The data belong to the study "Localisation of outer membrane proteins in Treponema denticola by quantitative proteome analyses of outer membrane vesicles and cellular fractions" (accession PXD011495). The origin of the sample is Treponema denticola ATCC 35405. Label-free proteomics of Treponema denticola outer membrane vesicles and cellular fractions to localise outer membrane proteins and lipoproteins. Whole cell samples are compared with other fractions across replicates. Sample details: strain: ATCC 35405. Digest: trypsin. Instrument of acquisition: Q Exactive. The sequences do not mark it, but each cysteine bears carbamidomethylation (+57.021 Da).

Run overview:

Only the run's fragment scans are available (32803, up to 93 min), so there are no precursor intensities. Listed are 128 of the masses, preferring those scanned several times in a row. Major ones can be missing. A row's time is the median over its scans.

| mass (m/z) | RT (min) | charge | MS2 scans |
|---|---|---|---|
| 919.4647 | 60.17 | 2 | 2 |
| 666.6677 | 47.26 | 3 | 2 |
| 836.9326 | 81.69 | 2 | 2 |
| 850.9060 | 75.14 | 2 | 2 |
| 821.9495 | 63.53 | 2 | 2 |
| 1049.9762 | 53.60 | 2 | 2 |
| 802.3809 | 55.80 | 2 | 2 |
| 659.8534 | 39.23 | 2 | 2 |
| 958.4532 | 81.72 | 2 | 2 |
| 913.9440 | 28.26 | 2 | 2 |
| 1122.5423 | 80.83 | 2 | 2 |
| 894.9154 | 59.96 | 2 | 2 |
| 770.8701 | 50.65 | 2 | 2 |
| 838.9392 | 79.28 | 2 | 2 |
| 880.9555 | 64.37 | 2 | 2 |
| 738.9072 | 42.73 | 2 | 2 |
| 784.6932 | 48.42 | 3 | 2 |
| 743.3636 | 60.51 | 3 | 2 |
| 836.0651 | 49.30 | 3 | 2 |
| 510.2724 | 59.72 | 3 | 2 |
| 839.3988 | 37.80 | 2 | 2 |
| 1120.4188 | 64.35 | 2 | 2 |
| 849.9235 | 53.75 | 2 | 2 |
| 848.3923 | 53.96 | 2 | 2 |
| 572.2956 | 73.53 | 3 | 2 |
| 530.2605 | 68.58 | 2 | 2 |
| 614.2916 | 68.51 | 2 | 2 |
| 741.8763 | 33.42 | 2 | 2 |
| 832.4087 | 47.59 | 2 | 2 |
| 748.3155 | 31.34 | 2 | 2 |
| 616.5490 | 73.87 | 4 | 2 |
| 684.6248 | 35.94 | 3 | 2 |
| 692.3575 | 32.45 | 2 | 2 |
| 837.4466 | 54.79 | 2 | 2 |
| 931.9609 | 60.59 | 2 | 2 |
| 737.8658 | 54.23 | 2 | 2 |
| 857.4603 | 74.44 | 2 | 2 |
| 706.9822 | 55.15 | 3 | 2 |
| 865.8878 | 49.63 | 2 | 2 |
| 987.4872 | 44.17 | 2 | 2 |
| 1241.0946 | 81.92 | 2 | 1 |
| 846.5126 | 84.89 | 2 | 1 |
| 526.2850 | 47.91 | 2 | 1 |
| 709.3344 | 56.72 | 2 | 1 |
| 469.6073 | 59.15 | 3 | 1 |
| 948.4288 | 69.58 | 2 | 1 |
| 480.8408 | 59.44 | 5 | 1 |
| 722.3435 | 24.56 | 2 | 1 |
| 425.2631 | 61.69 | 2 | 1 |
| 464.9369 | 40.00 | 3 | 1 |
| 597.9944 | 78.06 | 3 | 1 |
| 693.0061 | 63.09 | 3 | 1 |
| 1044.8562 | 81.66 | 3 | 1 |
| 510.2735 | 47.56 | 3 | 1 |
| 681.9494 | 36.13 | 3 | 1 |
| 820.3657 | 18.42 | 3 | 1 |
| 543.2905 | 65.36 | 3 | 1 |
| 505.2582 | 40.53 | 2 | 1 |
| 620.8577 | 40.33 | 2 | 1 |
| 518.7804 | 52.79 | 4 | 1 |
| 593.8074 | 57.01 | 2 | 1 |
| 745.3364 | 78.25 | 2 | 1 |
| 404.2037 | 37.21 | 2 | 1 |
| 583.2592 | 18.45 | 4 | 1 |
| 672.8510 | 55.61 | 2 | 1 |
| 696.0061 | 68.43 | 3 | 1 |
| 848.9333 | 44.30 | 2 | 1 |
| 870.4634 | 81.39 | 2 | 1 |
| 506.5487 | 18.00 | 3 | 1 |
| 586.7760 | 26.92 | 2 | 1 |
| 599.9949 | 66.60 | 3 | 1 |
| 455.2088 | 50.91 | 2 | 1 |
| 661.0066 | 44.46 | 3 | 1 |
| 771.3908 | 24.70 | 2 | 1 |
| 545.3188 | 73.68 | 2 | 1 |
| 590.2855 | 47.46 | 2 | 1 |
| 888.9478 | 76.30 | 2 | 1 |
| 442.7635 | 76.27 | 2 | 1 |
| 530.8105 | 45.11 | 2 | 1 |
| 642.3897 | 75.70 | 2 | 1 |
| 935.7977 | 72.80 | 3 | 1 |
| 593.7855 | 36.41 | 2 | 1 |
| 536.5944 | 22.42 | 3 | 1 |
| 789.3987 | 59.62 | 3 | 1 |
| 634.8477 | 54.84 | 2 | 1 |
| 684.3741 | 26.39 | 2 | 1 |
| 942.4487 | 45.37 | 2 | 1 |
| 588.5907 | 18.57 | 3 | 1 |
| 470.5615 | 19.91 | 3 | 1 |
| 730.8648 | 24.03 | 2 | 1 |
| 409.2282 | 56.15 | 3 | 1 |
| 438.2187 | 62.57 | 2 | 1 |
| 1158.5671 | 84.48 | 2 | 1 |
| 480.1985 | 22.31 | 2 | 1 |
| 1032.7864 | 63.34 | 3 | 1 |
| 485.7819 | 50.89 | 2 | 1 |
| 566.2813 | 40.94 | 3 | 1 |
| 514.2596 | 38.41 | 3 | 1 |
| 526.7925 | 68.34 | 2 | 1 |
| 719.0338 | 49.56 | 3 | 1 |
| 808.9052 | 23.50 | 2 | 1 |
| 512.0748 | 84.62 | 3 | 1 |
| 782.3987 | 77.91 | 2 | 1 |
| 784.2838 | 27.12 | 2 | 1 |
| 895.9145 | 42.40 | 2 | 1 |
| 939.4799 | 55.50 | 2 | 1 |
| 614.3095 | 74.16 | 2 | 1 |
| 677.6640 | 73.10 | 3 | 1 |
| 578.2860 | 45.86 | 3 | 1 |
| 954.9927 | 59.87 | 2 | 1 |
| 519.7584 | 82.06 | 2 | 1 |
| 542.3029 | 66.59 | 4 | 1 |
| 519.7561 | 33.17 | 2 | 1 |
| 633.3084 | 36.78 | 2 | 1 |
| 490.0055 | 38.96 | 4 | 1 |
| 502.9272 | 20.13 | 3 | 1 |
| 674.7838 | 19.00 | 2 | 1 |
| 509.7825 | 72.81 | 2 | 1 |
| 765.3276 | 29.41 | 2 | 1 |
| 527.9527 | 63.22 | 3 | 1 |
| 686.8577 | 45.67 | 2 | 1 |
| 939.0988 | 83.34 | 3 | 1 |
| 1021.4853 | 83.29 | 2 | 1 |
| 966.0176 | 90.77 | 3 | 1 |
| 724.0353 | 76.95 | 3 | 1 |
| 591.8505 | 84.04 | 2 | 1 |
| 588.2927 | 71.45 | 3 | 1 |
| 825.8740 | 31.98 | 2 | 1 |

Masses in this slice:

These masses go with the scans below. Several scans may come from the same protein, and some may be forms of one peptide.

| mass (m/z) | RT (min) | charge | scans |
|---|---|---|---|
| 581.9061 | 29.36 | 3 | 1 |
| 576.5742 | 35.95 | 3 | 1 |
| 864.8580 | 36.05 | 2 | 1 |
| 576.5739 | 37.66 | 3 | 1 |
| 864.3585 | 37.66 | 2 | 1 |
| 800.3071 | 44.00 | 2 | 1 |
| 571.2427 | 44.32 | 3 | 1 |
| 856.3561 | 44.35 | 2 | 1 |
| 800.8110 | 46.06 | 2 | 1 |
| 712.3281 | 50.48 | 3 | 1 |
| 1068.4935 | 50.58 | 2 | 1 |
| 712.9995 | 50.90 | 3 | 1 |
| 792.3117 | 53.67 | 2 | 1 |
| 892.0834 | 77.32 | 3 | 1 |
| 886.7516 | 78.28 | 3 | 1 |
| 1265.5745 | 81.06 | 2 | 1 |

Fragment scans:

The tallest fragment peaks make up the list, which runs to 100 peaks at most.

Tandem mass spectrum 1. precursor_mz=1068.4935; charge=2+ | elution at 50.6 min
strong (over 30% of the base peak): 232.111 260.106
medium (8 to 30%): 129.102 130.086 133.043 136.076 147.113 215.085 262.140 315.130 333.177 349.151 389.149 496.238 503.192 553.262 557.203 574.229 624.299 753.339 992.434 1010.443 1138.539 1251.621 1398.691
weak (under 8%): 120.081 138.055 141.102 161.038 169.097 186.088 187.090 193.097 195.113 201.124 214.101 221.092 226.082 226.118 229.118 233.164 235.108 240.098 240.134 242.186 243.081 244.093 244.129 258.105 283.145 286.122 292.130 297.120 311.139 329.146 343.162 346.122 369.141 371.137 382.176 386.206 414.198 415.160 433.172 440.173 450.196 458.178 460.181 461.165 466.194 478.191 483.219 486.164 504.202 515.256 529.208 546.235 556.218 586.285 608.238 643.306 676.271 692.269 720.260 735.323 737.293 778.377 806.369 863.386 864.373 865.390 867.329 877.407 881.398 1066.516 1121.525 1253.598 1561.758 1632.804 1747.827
Peaks accounted for: 147.113 -> y1, 262.140 -> y2, 333.177 -> y3, 496.238 -> y4, 553.262 -> y5, 624.299 -> y6, 753.339 -> y7, 881.398 -> y8, 1010.443 -> y9, 1138.539 -> y10, 1251.621 -> y11, 1398.691 -> y12, 1561.758 -> y13, 1632.804 -> y14, 260.106 -> b2, 389.149 -> b3, 503.192 -> b4, 574.229 -> b5, 737.293 -> b6, 129.102 -> y1-H2O, 130.086 -> y1-NH3, 244.129 -> y2-H2O, 863.386 -> y8-H2O, 864.373 -> y8-NH3, 992.434 -> y9-H2O, 371.137 -> b3-H2O, 486.164 -> b4-NH3, 556.218 -> b5-H2O, 557.203 -> b5-NH3, 720.260 -> b6-NH3, 867.329 -> b7-NH3, 133.043 -> a1, 232.111 -> a2, 546.235 -> a5, 186.088 -> internal NA, 193.097 -> internal GY-CO, 201.124 -> internal VE-CO, 221.092 -> internal GY, 226.082 -> internal EN-H2O, 229.118 -> internal VE, 235.108 -> internal AY, 242.186 -> internal IK, 244.093 -> internal EN, 283.145 -> internal YF-CO, 292.130 -> internal AGY, 297.120 -> internal ENA-H2O, 311.139 -> internal YF, 315.130 -> internal ENA, 329.146 -> internal QEA, 343.162 -> internal VEN, 349.151 -> internal NAY, 382.176 -> internal AYF, 386.206 -> internal KEQ, 414.198 -> internal VENA, 478.191 -> internal ENAY, 120.081 -> immonium F, 136.076 -> immonium Y
Top candidate: CVENAYFIKEQEAGYADK selected as M+1
Match probability: 99%
Also possible: -
From: Tyrosine phenol-lyase (tpl, Q73NN4)

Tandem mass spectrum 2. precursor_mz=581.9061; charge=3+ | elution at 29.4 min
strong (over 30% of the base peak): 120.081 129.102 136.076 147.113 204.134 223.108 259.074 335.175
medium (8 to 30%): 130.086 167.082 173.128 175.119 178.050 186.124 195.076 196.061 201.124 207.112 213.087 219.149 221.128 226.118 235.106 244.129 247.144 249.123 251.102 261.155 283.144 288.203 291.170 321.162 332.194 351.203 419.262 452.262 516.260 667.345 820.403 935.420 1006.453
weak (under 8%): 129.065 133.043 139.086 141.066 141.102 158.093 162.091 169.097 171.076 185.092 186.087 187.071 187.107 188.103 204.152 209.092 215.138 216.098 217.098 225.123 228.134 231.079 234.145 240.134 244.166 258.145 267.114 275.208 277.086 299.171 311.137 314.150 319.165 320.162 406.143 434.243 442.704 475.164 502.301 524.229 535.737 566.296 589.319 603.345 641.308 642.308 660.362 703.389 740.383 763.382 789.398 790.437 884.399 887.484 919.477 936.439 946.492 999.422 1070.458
Peaks accounted for: 147.113 -> y1, 275.208 -> y2, 419.262 -> y4, 566.296 -> y5, 667.345 -> y6, 884.399 -> y8, 442.704 -> y8^2, 999.422 -> y9, 1070.458 -> y10, 535.737 -> y10^2, 277.086 -> b2, 129.102 -> y1-H2O, 130.086 -> y1-NH3, 502.301 -> y5-CH4SO, 603.345 -> y6-CH4SO, 763.382 -> y7-CH4SO, 820.403 -> y8-CH4SO, 935.420 -> y9-CH4SO, 213.087 -> b2-CH4SO, 259.074 -> b2-H2O, 406.143 -> b3-H2O, 120.081 -> immonium F, 133.043 -> immonium C(cam), 136.076 -> immonium Y
Top candidate: EM(ox)FSYADGCTM(ox)SGKK
Match probability: 99%
Also possible: -
From: Tyrosine phenol-lyase (tpl, Q73NN4)

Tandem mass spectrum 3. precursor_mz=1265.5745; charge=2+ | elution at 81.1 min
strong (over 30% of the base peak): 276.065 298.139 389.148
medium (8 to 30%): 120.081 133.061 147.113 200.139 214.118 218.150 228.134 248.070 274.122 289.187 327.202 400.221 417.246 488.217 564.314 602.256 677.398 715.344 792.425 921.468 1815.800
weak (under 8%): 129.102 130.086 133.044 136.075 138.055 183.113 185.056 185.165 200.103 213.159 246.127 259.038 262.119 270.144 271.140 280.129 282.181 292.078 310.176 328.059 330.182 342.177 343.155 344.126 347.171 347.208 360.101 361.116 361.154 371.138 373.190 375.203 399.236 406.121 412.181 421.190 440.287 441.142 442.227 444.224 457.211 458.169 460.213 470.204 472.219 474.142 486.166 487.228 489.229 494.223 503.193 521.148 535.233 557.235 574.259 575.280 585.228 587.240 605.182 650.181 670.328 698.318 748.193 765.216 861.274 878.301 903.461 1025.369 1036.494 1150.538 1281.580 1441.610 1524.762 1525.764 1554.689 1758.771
Peaks accounted for: 147.113 -> y1, 218.150 -> y2, 289.187 -> y3, 417.246 -> y4, 564.314 -> y5, 677.398 -> y6, 792.425 -> y7, 921.468 -> y8, 1036.494 -> y9, 1150.538 -> y10, 1281.580 -> y11, 1441.610 -> y12, 1554.689 -> y13, 1758.771 -> y15, 1815.800 -> y16, 276.065 -> b2, 389.148 -> b3, 488.217 -> b4, 602.256 -> b5, 715.344 -> b6, 129.102 -> y1-H2O, 130.086 -> y1-NH3, 200.139 -> y2-H2O, 399.236 -> y4-H2O, 400.221 -> y4-NH3, 903.461 -> y8-H2O, 371.138 -> b3-H2O, 470.204 -> b4-H2O, 585.228 -> b5-NH3, 698.318 -> b6-NH3, 248.070 -> a2, 361.154 -> a3, 185.165 -> internal IV-CO, 200.103 -> internal QA, 213.159 -> internal IV, 214.118 -> internal VN, 228.134 -> internal NI, 246.127 -> internal CI-CO, 262.119 -> internal GGF, 271.140 -> internal QAA, 274.122 -> internal CI, 292.078 -> internal CM, 327.202 -> internal IVN, 342.177 -> internal NIGG, 347.171 -> internal FQA, 360.101 -> internal DED, 361.116 -> internal MND, 373.190 -> internal CIV, 375.203 -> internal IGGF, 406.121 -> internal CMN, 421.190 -> internal FLC, 440.287 -> internal IVNI, 521.148 -> internal CMND, 120.081 -> immonium F, 133.044 -> immonium C(cam)
Top candidate: DCIVNIGGFLCMNDEDLFQAAK
Match probability: 99%
Also possible: -
From: Tyrosine phenol-lyase (tpl, Q73NN4)

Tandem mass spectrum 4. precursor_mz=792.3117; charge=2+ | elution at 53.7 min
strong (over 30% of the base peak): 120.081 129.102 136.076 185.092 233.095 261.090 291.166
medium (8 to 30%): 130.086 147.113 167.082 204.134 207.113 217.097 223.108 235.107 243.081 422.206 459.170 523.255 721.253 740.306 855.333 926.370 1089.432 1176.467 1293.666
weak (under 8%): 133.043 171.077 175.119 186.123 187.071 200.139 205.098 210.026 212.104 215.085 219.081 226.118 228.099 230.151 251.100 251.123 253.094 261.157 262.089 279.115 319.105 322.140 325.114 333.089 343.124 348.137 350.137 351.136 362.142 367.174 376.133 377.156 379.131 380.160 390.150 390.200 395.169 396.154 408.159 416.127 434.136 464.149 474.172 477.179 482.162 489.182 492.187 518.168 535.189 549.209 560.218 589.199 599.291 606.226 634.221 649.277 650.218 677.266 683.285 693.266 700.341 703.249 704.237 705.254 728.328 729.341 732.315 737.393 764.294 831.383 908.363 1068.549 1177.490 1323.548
Peaks accounted for: 147.113 -> y1, 204.134 -> y2, 291.166 -> y3, 422.206 -> y4, 523.255 -> y5, 683.285 -> y6, 740.306 -> y7, 855.333 -> y8, 926.370 -> y9, 1089.432 -> y10, 1176.467 -> y11, 261.090 -> b2, 408.159 -> b3, 129.102 -> y1-H2O, 130.086 -> y1-NH3, 186.123 -> y2-H2O, 362.142 -> y7-NH3^2, 908.363 -> y9-H2O, 243.081 -> b2-H2O, 390.150 -> b3-H2O, 477.179 -> b4-H2O, 233.095 -> a2, 380.160 -> a3, 187.071 -> internal AD, 207.113 -> internal FS-CO, 217.097 -> internal FS-H2O, 219.081 -> internal MS, 235.107 -> internal FS, 251.123 -> internal MF-CO, 279.115 -> internal MF, 319.105 -> internal GCT, 322.140 -> internal SYA, 333.089 -> internal DGC, 350.137 -> internal YAD, 434.136 -> internal DGCT, 120.081 -> immonium F, 133.043 -> immonium C(cam), 136.076 -> immonium Y
Top candidate: EMFSYADGCTMSGK
Match probability: 99%
Also possible: -
From: Tyrosine phenol-lyase (tpl, Q73NN4)

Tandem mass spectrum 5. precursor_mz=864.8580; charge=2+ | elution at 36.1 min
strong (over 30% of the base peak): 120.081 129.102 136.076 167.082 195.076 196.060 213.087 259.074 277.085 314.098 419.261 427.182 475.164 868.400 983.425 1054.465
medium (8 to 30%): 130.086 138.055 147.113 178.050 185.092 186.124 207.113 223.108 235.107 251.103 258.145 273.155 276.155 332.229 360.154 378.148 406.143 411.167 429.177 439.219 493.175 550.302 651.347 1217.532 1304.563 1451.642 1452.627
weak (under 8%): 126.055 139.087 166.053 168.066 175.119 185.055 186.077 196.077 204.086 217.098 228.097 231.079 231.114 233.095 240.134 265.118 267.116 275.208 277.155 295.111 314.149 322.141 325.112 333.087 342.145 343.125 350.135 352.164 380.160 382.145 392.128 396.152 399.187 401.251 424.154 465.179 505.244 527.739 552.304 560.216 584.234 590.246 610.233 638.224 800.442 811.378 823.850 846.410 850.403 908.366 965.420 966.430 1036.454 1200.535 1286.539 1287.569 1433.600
Peaks accounted for: 147.113 -> y1, 275.208 -> y2, 332.229 -> y3, 419.261 -> y4, 550.302 -> y5, 651.347 -> y6, 811.378 -> y7, 868.400 -> y8, 983.425 -> y9, 1054.465 -> y10, 527.739 -> y10^2, 1217.532 -> y11, 1304.563 -> y12, 1451.642 -> y13, 277.085 -> b2, 424.154 -> b3, 129.102 -> y1-H2O, 130.086 -> y1-NH3, 401.251 -> y4-H2O, 965.420 -> y9-H2O, 1036.454 -> y10-H2O, 1286.539 -> y12-H2O, 213.087 -> b2-CH4SO, 259.074 -> b2-H2O, 360.154 -> b3-CH4SO, 406.143 -> b3-H2O, 493.175 -> b4-H2O, 186.124 -> internal GK, 207.113 -> internal FS-CO, 217.098 -> internal FS-H2O, 223.108 -> internal SY-CO, 233.095 -> internal TM, 235.107 -> internal FS, 251.103 -> internal SY, 267.116 -> internal M(ox)F-CO, 273.155 -> internal SGK, 295.111 -> internal M(ox)F, 322.141 -> internal SYA, 333.087 -> internal DGC, 350.135 -> internal YAD, 382.145 -> internal M(ox)FS, 120.081 -> immonium F, 136.076 -> immonium Y, 966.430 -> y9-H2O iso1
Top candidate: EM(ox)FSYADGCTMSGKK selected as M+1
Match probability: 99%
Also possible: -
From: Tyrosine phenol-lyase (tpl, Q73NN4)

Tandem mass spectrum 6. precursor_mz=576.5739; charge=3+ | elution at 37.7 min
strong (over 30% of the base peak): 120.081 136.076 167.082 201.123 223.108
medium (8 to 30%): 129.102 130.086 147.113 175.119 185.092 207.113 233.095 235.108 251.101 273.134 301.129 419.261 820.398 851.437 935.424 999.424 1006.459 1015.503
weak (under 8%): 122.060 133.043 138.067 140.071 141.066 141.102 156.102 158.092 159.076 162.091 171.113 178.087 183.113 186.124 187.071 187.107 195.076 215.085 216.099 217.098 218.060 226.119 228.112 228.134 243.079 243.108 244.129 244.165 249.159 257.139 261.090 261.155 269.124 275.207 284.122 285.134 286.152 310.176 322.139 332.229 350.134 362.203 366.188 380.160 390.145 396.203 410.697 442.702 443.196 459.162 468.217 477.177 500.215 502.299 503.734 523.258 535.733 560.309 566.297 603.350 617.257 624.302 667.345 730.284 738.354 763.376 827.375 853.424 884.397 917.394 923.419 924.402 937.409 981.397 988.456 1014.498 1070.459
Against scan 2, this peptide measures about 16.00 Da lighter. The peaks in common include scan 2's y4, y5, y6, y8, y8^2, y9, y10 and y10^2. Shifted by that mass: scan 2's b2 to 261.090.
Peaks accounted for: 147.113 -> y1, 275.207 -> y2, 332.229 -> y3, 419.261 -> y4, 566.297 -> y5, 667.345 -> y6, 827.375 -> y7, 884.397 -> y8, 442.702 -> y8^2, 999.424 -> y9, 500.215 -> y9^2, 1070.459 -> y10, 535.733 -> y10^2, 261.090 -> b2, 129.102 -> y1-H2O, 130.086 -> y1-NH3, 502.299 -> y5-CH4SO, 603.350 -> y6-CH4SO, 763.376 -> y7-CH4SO, 820.398 -> y8-CH4SO, 935.424 -> y9-CH4SO, 468.217 -> y9-CH4SO^2, 1006.459 -> y10-CH4SO, 503.734 -> y10-CH4SO^2, 243.079 -> b2-H2O, 390.145 -> b3-H2O, 477.177 -> b4-H2O, 233.095 -> a2, 380.160 -> a3, 322.139 -> internal SYA, 350.134 -> internal YAD, 120.081 -> immonium F, 133.043 -> immonium C(cam), 136.076 -> immonium Y
Top candidate: EMFSYADGCTM(ox)SGKK
Match probability: 99%
Also possible: -
From: Tyrosine phenol-lyase (tpl, Q73NN4)

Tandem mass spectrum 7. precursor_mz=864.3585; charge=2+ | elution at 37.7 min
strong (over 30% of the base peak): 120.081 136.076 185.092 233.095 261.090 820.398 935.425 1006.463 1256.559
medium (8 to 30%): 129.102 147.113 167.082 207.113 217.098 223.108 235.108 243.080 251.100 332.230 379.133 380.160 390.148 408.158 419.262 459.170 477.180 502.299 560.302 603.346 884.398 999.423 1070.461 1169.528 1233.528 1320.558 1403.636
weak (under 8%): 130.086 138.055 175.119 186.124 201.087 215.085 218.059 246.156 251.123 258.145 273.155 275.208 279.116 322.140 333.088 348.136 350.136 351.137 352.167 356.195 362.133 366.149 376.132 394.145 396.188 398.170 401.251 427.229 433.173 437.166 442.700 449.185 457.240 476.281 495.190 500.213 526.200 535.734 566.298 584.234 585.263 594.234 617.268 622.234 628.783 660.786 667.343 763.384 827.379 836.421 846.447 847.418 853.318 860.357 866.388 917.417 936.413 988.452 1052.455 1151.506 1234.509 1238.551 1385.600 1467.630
The same neutral mass as scan 6, at another charge and at about the same time. The peaks in common include that scan's y6, y7, y8, y8^2, y9, y9^2, y10 and y10^2.
Peaks accounted for: 147.113 -> y1, 275.208 -> y2, 332.230 -> y3, 419.262 -> y4, 566.298 -> y5, 667.343 -> y6, 827.379 -> y7, 884.398 -> y8, 442.700 -> y8^2, 999.423 -> y9, 500.213 -> y9^2, 1070.461 -> y10, 535.734 -> y10^2, 1233.528 -> y11, 617.268 -> y11^2, 1320.558 -> y12, 660.786 -> y12^2, 1467.630 -> y13, 261.090 -> b2, 408.158 -> b3, 495.190 -> b4, 129.102 -> y1-H2O, 130.086 -> y1-NH3, 401.251 -> y4-H2O, 502.299 -> y5-CH4SO, 603.346 -> y6-CH4SO, 820.398 -> y8-CH4SO, 866.388 -> y8-H2O, 935.425 -> y9-CH4SO, 1006.463 -> y10-CH4SO, 1052.455 -> y10-H2O, 1169.528 -> y11-CH4SO, 585.263 -> y11-CH4SO^2, 1256.559 -> y12-CH4SO, 628.783 -> y12-CH4SO^2, 1403.636 -> y13-CH4SO, 243.080 -> b2-H2O, 390.148 -> b3-H2O, 477.180 -> b4-H2O, 233.095 -> a2, 380.160 -> a3, 186.124 -> internal GK, 207.113 -> internal FS-CO, 217.098 -> internal FS-H2O, 218.059 -> internal GC, 235.108 -> internal FS, 251.123 -> internal MF-CO, 273.155 -> internal SGK, 279.116 -> internal MF, 322.140 -> internal SYA, 333.088 -> internal DGC, 348.136 -> internal MFS-H2O, 350.136 -> internal YAD, 366.149 -> internal MFS, 398.170 -> internal FSY, 437.166 -> internal SYAD, 120.081 -> immonium F, 136.076 -> immonium Y
Top candidate: EMFSYADGCTM(ox)SGKK
Match probability: 99%
Also possible: -
From: Tyrosine phenol-lyase (tpl, Q73NN4)

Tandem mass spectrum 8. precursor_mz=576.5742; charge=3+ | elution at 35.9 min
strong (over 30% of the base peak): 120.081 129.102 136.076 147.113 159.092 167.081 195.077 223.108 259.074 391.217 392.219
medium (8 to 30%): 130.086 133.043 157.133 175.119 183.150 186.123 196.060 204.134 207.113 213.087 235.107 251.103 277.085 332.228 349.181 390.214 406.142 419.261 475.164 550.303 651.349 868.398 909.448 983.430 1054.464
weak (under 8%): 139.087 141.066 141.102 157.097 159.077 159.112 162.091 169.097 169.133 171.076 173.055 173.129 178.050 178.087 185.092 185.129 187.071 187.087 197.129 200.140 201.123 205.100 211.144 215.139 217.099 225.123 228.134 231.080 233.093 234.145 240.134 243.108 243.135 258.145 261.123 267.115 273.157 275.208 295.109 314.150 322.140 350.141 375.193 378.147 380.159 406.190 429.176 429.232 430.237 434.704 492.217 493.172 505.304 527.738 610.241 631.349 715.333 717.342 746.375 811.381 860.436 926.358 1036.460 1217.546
Same precursor as scan 6, but 2 min earlier. A modification may sit on another residue here, which would move the fragments between the two sites. Recurring here: scan 6's y1, y2, y3 and y4.
Peaks accounted for: 147.113 -> y1, 275.208 -> y2, 332.228 -> y3, 419.261 -> y4, 550.303 -> y5, 651.349 -> y6, 811.381 -> y7, 406.190 -> y7^2, 868.398 -> y8, 434.704 -> y8^2, 983.430 -> y9, 492.217 -> y9^2, 1054.464 -> y10, 527.738 -> y10^2, 277.085 -> b2, 129.102 -> y1-H2O, 130.086 -> y1-NH3, 1036.460 -> y10-H2O, 213.087 -> b2-CH4SO, 259.074 -> b2-H2O, 406.142 -> b3-H2O, 493.172 -> b4-H2O, 273.157 -> internal SGK, 322.140 -> internal SYA, 120.081 -> immonium F, 133.043 -> immonium C(cam), 136.076 -> immonium Y
Top candidate: EM(ox)FSYADGCTMSGKK
Match probability: 99%
Also possible: -
From: Tyrosine phenol-lyase (tpl, Q73NN4)

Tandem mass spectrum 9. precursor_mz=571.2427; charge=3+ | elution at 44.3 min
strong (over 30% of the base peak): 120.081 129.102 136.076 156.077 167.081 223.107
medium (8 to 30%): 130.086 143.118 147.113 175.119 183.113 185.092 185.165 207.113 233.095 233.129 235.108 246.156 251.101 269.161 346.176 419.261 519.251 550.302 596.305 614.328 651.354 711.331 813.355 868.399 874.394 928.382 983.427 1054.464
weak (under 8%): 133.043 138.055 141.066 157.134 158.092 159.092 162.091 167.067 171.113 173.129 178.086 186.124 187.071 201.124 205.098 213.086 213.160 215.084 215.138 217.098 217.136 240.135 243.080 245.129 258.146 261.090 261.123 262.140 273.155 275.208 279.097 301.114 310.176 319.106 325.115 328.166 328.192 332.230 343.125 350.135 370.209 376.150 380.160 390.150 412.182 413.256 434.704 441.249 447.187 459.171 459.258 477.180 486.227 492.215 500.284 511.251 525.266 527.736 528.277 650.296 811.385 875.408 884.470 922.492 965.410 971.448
Relative to scan 6, this peptide measures about 15.99 Da lighter. The peaks in common include that scan's b2, y1, y2, y3 and y4. Moved by the same mass, divided by the ion's charge: that scan's y5 to 550.302, y6 to 651.354, y7 to 811.385, y8 to 868.399, y8^2 to 434.704.
Peaks accounted for: 147.113 -> y1, 275.208 -> y2, 332.230 -> y3, 419.261 -> y4, 550.302 -> y5, 651.354 -> y6, 811.385 -> y7, 868.399 -> y8, 434.704 -> y8^2, 983.427 -> y9, 492.215 -> y9^2, 1054.464 -> y10, 527.736 -> y10^2, 261.090 -> b2, 129.102 -> y1-H2O, 130.086 -> y1-NH3, 965.410 -> y9-H2O, 243.080 -> b2-H2O, 390.150 -> b3-H2O, 477.180 -> b4-H2O, 233.095 -> a2, 380.160 -> a3, 273.155 -> internal SGK, 319.106 -> internal GCT, 350.135 -> internal YAD, 120.081 -> immonium F, 133.043 -> immonium C(cam), 136.076 -> immonium Y
Top candidate: EMFSYADGCTMSGKK
Match probability: 99%
Also possible: -
From: Tyrosine phenol-lyase (tpl, Q73NN4)
Probable co-eluting peptide: GLPYDASQYK (2+, m/z 571.28): 171.113 -> b2, 310.176 -> y2, 525.266 -> y4, 596.305 -> y5, 711.331 -> y6, 874.394 -> y7, 971.448 -> y8

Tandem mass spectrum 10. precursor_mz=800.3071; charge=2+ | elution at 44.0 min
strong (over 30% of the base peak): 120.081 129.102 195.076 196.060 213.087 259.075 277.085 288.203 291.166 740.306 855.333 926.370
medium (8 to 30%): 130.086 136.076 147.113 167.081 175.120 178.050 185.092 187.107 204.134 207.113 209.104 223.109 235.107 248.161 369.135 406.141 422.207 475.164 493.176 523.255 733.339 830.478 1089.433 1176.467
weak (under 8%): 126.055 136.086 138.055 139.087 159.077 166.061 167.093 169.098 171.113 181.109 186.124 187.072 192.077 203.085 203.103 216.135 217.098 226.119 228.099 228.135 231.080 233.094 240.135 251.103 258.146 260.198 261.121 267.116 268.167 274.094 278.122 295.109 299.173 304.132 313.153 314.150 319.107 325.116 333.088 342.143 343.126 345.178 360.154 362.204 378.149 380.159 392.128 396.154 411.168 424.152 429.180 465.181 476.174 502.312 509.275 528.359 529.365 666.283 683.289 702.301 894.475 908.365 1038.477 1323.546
Against scan 4, the neutral mass is about 15.99 Da heavier. Recurring here: that scan's y4, y5, y6, y7, y8, y9, y10 and y11. Moved by the same mass: scan 4's b2 to 277.085, b3 to 424.152.
Peaks accounted for: 147.113 -> y1, 204.134 -> y2, 291.166 -> y3, 422.207 -> y4, 523.255 -> y5, 683.289 -> y6, 740.306 -> y7, 855.333 -> y8, 926.370 -> y9, 1089.433 -> y10, 1176.467 -> y11, 277.085 -> b2, 424.152 -> b3, 129.102 -> y1-H2O, 130.086 -> y1-NH3, 186.124 -> y2-H2O, 187.107 -> y2-NH3, 908.365 -> y9-H2O, 213.087 -> b2-CH4SO, 259.075 -> b2-H2O, 360.154 -> b3-CH4SO, 406.141 -> b3-H2O, 493.176 -> b4-H2O, 159.077 -> internal AD-CO, 187.072 -> internal AD, 207.113 -> internal FS-CO, 217.098 -> internal FS-H2O, 223.109 -> internal SY-CO, 233.094 -> internal TM, 235.107 -> internal FS, 251.103 -> internal SY, 267.116 -> internal M(ox)F-CO, 295.109 -> internal M(ox)F, 319.107 -> internal GCT, 333.088 -> internal DGC, 120.081 -> immonium F, 136.076 -> immonium Y
Top candidate: EM(ox)FSYADGCTMSGK
Match probability: 99%
Also possible: -
From: Tyrosine phenol-lyase (tpl, Q73NN4)

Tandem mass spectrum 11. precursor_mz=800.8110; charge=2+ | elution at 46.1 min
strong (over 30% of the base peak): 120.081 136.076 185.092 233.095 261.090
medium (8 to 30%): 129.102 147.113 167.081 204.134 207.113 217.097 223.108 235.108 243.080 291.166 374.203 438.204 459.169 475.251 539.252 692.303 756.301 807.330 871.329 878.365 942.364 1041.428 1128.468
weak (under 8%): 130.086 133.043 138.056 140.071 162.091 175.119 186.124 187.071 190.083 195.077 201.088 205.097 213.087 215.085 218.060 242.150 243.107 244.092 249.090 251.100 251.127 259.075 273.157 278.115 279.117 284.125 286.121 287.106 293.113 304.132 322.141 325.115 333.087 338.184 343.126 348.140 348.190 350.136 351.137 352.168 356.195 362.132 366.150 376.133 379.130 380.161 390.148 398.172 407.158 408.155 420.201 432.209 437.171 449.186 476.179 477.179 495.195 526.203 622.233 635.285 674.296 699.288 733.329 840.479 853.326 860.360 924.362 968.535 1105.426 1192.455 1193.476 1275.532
Peaks accounted for: 147.113 -> y1, 204.134 -> y2, 291.166 -> y3, 438.204 -> y4, 539.252 -> y5, 699.288 -> y6, 756.301 -> y7, 871.329 -> y8, 942.364 -> y9, 1105.426 -> y10, 1192.455 -> y11, 261.090 -> b2, 408.155 -> b3, 495.195 -> b4, 129.102 -> y1-H2O, 130.086 -> y1-NH3, 186.124 -> y2-H2O, 273.157 -> y3-H2O, 374.203 -> y4-CH4SO, 475.251 -> y5-CH4SO, 635.285 -> y6-CH4SO, 692.303 -> y7-CH4SO, 807.330 -> y8-CH4SO, 853.326 -> y8-H2O, 878.365 -> y9-CH4SO, 924.362 -> y9-H2O, 1041.428 -> y10-CH4SO, 1128.468 -> y11-CH4SO, 1275.532 -> y12-CH4SO, 243.080 -> b2-H2O, 390.148 -> b3-H2O, 477.179 -> b4-H2O, 233.095 -> a2, 380.161 -> a3, 187.071 -> internal AD, 207.113 -> internal FS-CO, 217.097 -> internal FS-H2O, 218.060 -> internal GC, 235.108 -> internal FS, 244.092 -> internal ADG, 249.090 -> internal TM(ox), 279.117 -> internal MF, 304.132 -> internal SYA-H2O, 322.141 -> internal SYA, 333.087 -> internal DGC, 348.140 -> internal MFS-H2O, 350.136 -> internal YAD, 366.150 -> internal MFS, 398.172 -> internal FSY, 407.158 -> internal YADG, 120.081 -> immonium F, 133.043 -> immonium C(cam), 136.076 -> immonium Y
Top candidate: EMFSYADGCTM(ox)SGK selected as M+1
Match probability: 99%
Also possible: -
From: Tyrosine phenol-lyase (tpl, Q73NN4)

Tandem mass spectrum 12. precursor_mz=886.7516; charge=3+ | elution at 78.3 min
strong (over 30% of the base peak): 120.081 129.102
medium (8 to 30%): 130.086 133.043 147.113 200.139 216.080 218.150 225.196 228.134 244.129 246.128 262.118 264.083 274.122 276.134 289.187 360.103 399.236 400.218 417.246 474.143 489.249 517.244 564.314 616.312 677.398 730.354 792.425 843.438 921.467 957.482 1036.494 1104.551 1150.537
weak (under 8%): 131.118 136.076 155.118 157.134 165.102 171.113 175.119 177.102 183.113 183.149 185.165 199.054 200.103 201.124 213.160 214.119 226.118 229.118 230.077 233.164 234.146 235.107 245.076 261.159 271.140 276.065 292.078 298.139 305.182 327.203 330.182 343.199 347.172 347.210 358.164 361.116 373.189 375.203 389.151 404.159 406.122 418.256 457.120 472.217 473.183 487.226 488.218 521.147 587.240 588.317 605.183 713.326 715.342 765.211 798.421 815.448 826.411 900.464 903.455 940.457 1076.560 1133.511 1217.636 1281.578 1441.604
Against scan 3, this peptide measures about 128.10 Da heavier. Recurring here: scan 3's y5, y6, y7, y8, y9, y10, y11 and y12. Shifted by that mass: that scan's b2 to 404.159 (b3 here), b3 to 517.244 (b4 here), b4 to 616.312 (b5 here), b5 to 730.354 (b6 here), b6 to 843.438 (b7 here).
Peaks accounted for: 147.113 -> y1, 218.150 -> y2, 289.187 -> y3, 417.246 -> y4, 564.314 -> y5, 677.398 -> y6, 792.425 -> y7, 921.467 -> y8, 1036.494 -> y9, 1150.537 -> y10, 1281.578 -> y11, 1441.604 -> y12, 244.129 -> b2, 404.159 -> b3, 517.244 -> b4, 616.312 -> b5, 730.354 -> b6, 843.438 -> b7, 900.464 -> b8, 957.482 -> b9, 1104.551 -> b10, 1217.636 -> b11, 129.102 -> y1-H2O, 130.086 -> y1-NH3, 200.139 -> y2-H2O, 201.124 -> y2-NH3, 399.236 -> y4-H2O, 400.218 -> y4-NH3, 903.455 -> y8-H2O, 1133.511 -> y10-NH3, 226.118 -> b2-H2O, 713.326 -> b6-NH3, 826.411 -> b7-NH3, 940.457 -> b9-NH3, 489.249 -> a4, 588.317 -> a5, 815.448 -> a7, 1076.560 -> a10, 171.113 -> internal IG, 185.165 -> internal IV-CO, 200.103 -> internal QA, 213.160 -> internal IV, 214.119 -> internal VN, 228.134 -> internal NI, 229.118 -> internal DL, 230.077 -> internal ND, 233.164 -> internal FL-CO, 245.076 -> internal DE, 246.128 -> internal CI-CO, 261.159 -> internal FL, 262.118 -> internal GGF, 264.083 -> internal CM-CO, 271.140 -> internal QAA, 274.122 -> internal CI, 276.065 -> internal DC, 276.134 -> internal FQ, 292.078 -> internal CM, 327.203 -> internal IVN, 347.172 -> internal FQA, 358.164 -> internal EDL, 360.103 -> internal DED, 361.116 -> internal MND, 373.189 -> internal CIV, 375.203 -> internal IGGF, 389.151 -> internal DCI, 406.122 -> internal CMN, 474.143 -> internal NDED, 488.218 -> internal DCIV, 521.147 -> internal CMND, 120.081 -> immonium F, 133.043 -> immonium C(cam)
Top candidate: KDCIVNIGGFLCMNDEDLFQAAK
Match probability: 99%
Also possible: -
From: Tyrosine phenol-lyase (tpl, Q73NN4)

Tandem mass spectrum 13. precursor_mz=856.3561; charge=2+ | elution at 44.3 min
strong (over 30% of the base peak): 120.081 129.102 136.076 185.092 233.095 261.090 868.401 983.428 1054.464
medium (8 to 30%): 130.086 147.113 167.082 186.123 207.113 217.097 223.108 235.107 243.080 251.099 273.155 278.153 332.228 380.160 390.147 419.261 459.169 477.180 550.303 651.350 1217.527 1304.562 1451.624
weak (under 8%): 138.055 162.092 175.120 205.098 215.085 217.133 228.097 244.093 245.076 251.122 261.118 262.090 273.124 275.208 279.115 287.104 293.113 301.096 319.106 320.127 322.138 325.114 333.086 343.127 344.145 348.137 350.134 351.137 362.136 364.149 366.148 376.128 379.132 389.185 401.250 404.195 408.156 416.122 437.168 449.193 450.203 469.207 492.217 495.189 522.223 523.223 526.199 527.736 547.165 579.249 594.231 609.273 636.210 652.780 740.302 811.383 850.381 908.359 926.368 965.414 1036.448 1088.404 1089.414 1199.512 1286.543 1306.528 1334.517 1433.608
The same neutral mass as scan 9, in a different charge state and at about the same time. The peaks in common include scan 9's y5, y6, y7, y8, y9, y9^2, y10 and y10^2.
Peaks accounted for: 147.113 -> y1, 275.208 -> y2, 332.228 -> y3, 419.261 -> y4, 550.303 -> y5, 651.350 -> y6, 811.383 -> y7, 868.401 -> y8, 983.428 -> y9, 492.217 -> y9^2, 1054.464 -> y10, 527.736 -> y10^2, 1217.527 -> y11, 609.273 -> y11^2, 1304.562 -> y12, 652.780 -> y12^2, 1451.624 -> y13, 261.090 -> b2, 408.156 -> b3, 495.189 -> b4, 129.102 -> y1-H2O, 130.086 -> y1-NH3, 401.250 -> y4-H2O, 965.414 -> y9-H2O, 1036.448 -> y10-H2O, 1199.512 -> y11-H2O, 1286.543 -> y12-H2O, 1433.608 -> y13-H2O, 243.080 -> b2-H2O, 390.147 -> b3-H2O, 477.180 -> b4-H2O, 233.095 -> a2, 380.160 -> a3, 186.123 -> internal GK, 207.113 -> internal FS-CO, 217.097 -> internal FS-H2O, 235.107 -> internal FS, 244.093 -> internal ADG, 251.122 -> internal MF-CO, 273.155 -> internal SGK, 279.115 -> internal MF, 301.096 -> internal GCT-H2O, 319.106 -> internal GCT, 320.127 -> internal TMS, 322.138 -> internal SYA, 333.086 -> internal DGC, 348.137 -> internal MFS-H2O, 350.134 -> internal YAD, 366.148 -> internal MFS, 404.195 -> internal MSGK, 437.168 -> internal SYAD, 469.207 -> internal FSYA, 120.081 -> immonium F, 136.076 -> immonium Y
Top candidate: EMFSYADGCTMSGKK
Match probability: 99%
Also possible: -
From: Tyrosine phenol-lyase (tpl, Q73NN4)

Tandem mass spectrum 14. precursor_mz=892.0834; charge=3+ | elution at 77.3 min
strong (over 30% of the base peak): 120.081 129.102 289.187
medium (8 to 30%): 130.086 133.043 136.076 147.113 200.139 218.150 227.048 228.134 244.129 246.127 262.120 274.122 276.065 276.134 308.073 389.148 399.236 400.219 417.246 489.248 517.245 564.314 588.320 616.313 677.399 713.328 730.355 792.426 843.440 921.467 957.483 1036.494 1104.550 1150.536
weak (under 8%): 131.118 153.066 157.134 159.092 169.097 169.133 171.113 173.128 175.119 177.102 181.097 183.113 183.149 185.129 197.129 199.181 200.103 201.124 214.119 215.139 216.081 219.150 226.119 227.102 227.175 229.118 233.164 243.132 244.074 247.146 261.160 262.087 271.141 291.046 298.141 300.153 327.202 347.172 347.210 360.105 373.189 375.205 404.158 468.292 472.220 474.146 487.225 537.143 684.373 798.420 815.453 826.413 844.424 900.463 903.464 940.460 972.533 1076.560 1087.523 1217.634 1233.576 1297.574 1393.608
Relative to scan 12, this peptide measures about 16.00 Da heavier. Shared peaks include scan 12's y3, y4, y5, y6, y7, y8, y9 and y10. Moved by the same mass: that scan's y11 to 1297.574.
Peaks accounted for: 147.113 -> y1, 218.150 -> y2, 289.187 -> y3, 417.246 -> y4, 564.314 -> y5, 677.399 -> y6, 792.426 -> y7, 921.467 -> y8, 1036.494 -> y9, 1150.536 -> y10, 1297.574 -> y11, 244.129 -> b2, 404.158 -> b3, 517.245 -> b4, 616.313 -> b5, 730.355 -> b6, 843.440 -> b7, 900.463 -> b8, 957.483 -> b9, 1104.550 -> b10, 1217.634 -> b11, 129.102 -> y1-H2O, 130.086 -> y1-NH3, 200.139 -> y2-H2O, 201.124 -> y2-NH3, 399.236 -> y4-H2O, 400.219 -> y4-NH3, 903.464 -> y8-H2O, 1233.576 -> y11-CH4SO, 1393.608 -> y12-CH4SO, 226.119 -> b2-H2O, 227.102 -> b2-NH3, 713.328 -> b6-NH3, 826.413 -> b7-NH3, 940.460 -> b9-NH3, 1087.523 -> b10-NH3, 489.248 -> a4, 588.320 -> a5, 1076.560 -> a10, 171.113 -> internal IG, 200.103 -> internal QA, 214.119 -> internal VN, 228.134 -> internal NI, 229.118 -> internal DL, 233.164 -> internal FL-CO, 246.127 -> internal CI-CO, 261.160 -> internal FL, 262.087 -> internal M(ox)N, 262.120 -> internal GGF, 271.141 -> internal QAA, 274.122 -> internal CI, 276.065 -> internal DC, 276.134 -> internal FQ, 308.073 -> internal CM(ox), 327.202 -> internal IVN, 347.172 -> internal FQA, 360.105 -> internal DED, 373.189 -> internal CIV, 375.205 -> internal IGGF, 389.148 -> internal DCI, 474.146 -> internal NDED, 537.143 -> internal CM(ox)ND, 120.081 -> immonium F, 133.043 -> immonium C(cam)
Top candidate: KDCIVNIGGFLCM(ox)NDEDLFQAAK
Match probability: 99%
Also possible: -
From: Tyrosine phenol-lyase (tpl, Q73NN4)

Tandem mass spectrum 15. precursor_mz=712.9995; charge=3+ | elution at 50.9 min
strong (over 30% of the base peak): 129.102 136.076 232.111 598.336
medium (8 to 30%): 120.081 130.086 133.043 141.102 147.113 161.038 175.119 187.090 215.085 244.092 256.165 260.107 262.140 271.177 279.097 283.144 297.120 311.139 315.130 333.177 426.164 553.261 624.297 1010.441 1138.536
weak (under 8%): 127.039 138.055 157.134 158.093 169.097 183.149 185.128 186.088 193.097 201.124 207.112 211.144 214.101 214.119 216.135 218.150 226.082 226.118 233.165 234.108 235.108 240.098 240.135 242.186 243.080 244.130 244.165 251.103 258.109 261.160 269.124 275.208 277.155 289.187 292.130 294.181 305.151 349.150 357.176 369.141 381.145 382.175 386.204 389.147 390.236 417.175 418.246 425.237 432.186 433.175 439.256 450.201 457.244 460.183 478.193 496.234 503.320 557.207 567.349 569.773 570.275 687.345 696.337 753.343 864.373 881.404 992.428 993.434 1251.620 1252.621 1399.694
Peaks accounted for: 147.113 -> y1, 262.140 -> y2, 333.177 -> y3, 553.261 -> y5, 624.297 -> y6, 753.343 -> y7, 881.404 -> y8, 1010.441 -> y9, 1138.536 -> y10, 569.773 -> y10^2, 1251.620 -> y11, 260.107 -> b2, 389.147 -> b3, 129.102 -> y1-H2O, 130.086 -> y1-NH3, 244.130 -> y2-H2O, 864.373 -> y8-NH3, 992.428 -> y9-H2O, 557.207 -> b5-NH3, 133.043 -> a1, 232.111 -> a2, 158.093 -> internal NA-CO, 186.088 -> internal NA, 207.112 -> internal AY-CO, 226.082 -> internal EN-H2O, 233.165 -> internal FI-CO, 235.108 -> internal AY, 240.098 -> internal EQ-H2O, 242.186 -> internal IK, 244.092 -> internal EN, 258.109 -> internal EQ, 261.160 -> internal FI, 283.144 -> internal YF-CO, 292.130 -> internal AGY, 297.120 -> internal ENA-H2O, 311.139 -> internal YF, 315.130 -> internal ENA, 349.150 -> internal NAY, 382.175 -> internal AYF, 386.204 -> internal KEQ, 478.193 -> internal ENAY, 120.081 -> immonium F, 136.076 -> immonium Y, 570.275 -> y10^2 iso1, 993.434 -> y9-H2O iso1, 1252.621 -> y11 iso1
Top candidate: CVENAYFIKEQEAGYADK selected as M+2
Match probability: 99%
Also possible: -
From: Tyrosine phenol-lyase (tpl, Q73NN4)

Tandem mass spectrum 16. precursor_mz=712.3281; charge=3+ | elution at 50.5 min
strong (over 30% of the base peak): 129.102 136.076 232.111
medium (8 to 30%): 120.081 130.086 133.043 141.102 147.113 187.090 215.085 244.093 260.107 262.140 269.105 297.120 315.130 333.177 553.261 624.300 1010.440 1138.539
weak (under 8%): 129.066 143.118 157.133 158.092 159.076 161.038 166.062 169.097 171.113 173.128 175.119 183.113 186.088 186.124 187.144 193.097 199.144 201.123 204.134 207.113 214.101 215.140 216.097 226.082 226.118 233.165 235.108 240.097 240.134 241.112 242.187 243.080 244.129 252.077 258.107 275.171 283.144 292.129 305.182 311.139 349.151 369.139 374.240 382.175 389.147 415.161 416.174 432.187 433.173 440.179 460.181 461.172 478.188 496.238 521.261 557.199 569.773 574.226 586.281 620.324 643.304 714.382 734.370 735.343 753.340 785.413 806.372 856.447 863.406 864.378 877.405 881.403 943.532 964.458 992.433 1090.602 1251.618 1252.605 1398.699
Peaks accounted for: 147.113 -> y1, 262.140 -> y2, 333.177 -> y3, 496.238 -> y4, 553.261 -> y5, 624.300 -> y6, 753.340 -> y7, 881.403 -> y8, 1010.440 -> y9, 1138.539 -> y10, 569.773 -> y10^2, 1251.618 -> y11, 1398.699 -> y12, 260.107 -> b2, 389.147 -> b3, 574.226 -> b5, 129.102 -> y1-H2O, 130.086 -> y1-NH3, 244.129 -> y2-H2O, 864.378 -> y8-NH3, 992.433 -> y9-H2O, 557.199 -> b5-NH3, 133.043 -> a1, 232.111 -> a2, 129.066 -> internal AG, 158.092 -> internal NA-CO, 186.088 -> internal NA, 207.113 -> internal AY-CO, 216.097 -> internal EN-CO, 226.082 -> internal EN-H2O, 235.108 -> internal AY, 240.097 -> internal EQ-H2O, 242.187 -> internal IK, 244.093 -> internal EN, 258.107 -> internal EQ, 283.144 -> internal YF-CO, 292.129 -> internal AGY, 297.120 -> internal ENA-H2O, 311.139 -> internal YF, 315.130 -> internal ENA, 349.151 -> internal NAY, 382.175 -> internal AYF, 120.081 -> immonium F, 136.076 -> immonium Y
Top candidate: CVENAYFIKEQEAGYADK
Match probability: 99%
Also possible: -
From: Tyrosine phenol-lyase (tpl, Q73NN4)
Probable co-eluting peptide: MHFLGSEM(ox)VVAGK (2+, m/z 711.35): 204.134 -> y2, 269.105 -> b2, 275.171 -> y3, 374.240 -> y4, 416.174 -> b3, 586.281 -> b5

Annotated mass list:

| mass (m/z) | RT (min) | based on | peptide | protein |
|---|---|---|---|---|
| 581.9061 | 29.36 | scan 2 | EM(ox)FSYADGCTM(ox)SGKK | tpl |
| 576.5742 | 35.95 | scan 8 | EM(ox)FSYADGCTMSGKK | tpl |
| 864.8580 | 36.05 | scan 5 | EM(ox)FSYADGCTMSGKK selected as M+1 | tpl |
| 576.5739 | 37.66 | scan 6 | EMFSYADGCTM(ox)SGKK | tpl |
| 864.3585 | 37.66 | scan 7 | EMFSYADGCTM(ox)SGKK | tpl |
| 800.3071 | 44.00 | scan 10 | EM(ox)FSYADGCTMSGK | tpl |
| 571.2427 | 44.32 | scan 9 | EMFSYADGCTMSGKK | tpl |
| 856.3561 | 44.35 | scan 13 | EMFSYADGCTMSGKK | tpl |
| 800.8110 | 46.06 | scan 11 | EMFSYADGCTM(ox)SGK selected as M+1 | tpl |
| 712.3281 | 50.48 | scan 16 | CVENAYFIKEQEAGYADK | tpl |
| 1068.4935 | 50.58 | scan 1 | CVENAYFIKEQEAGYADK selected as M+1 | tpl |
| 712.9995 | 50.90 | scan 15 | CVENAYFIKEQEAGYADK selected as M+2 | tpl |
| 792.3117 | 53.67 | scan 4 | EMFSYADGCTMSGK | tpl |
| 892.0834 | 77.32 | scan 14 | KDCIVNIGGFLCM(ox)NDEDLFQAAK | tpl |
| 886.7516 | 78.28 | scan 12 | KDCIVNIGGFLCMNDEDLFQAAK | tpl |
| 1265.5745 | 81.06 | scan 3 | DCIVNIGGFLCMNDEDLFQAAK | tpl |

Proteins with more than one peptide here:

- Scans 1, 2, 3, 4, 5, 6, 7, 8, 9, 10, 11, 12, 13, 14, 15 and 16: 5 peptides of Tyrosine phenol-lyase (tpl, Q73NN4). These scans cover residues 221-238 and 246-282 of its 459 residues.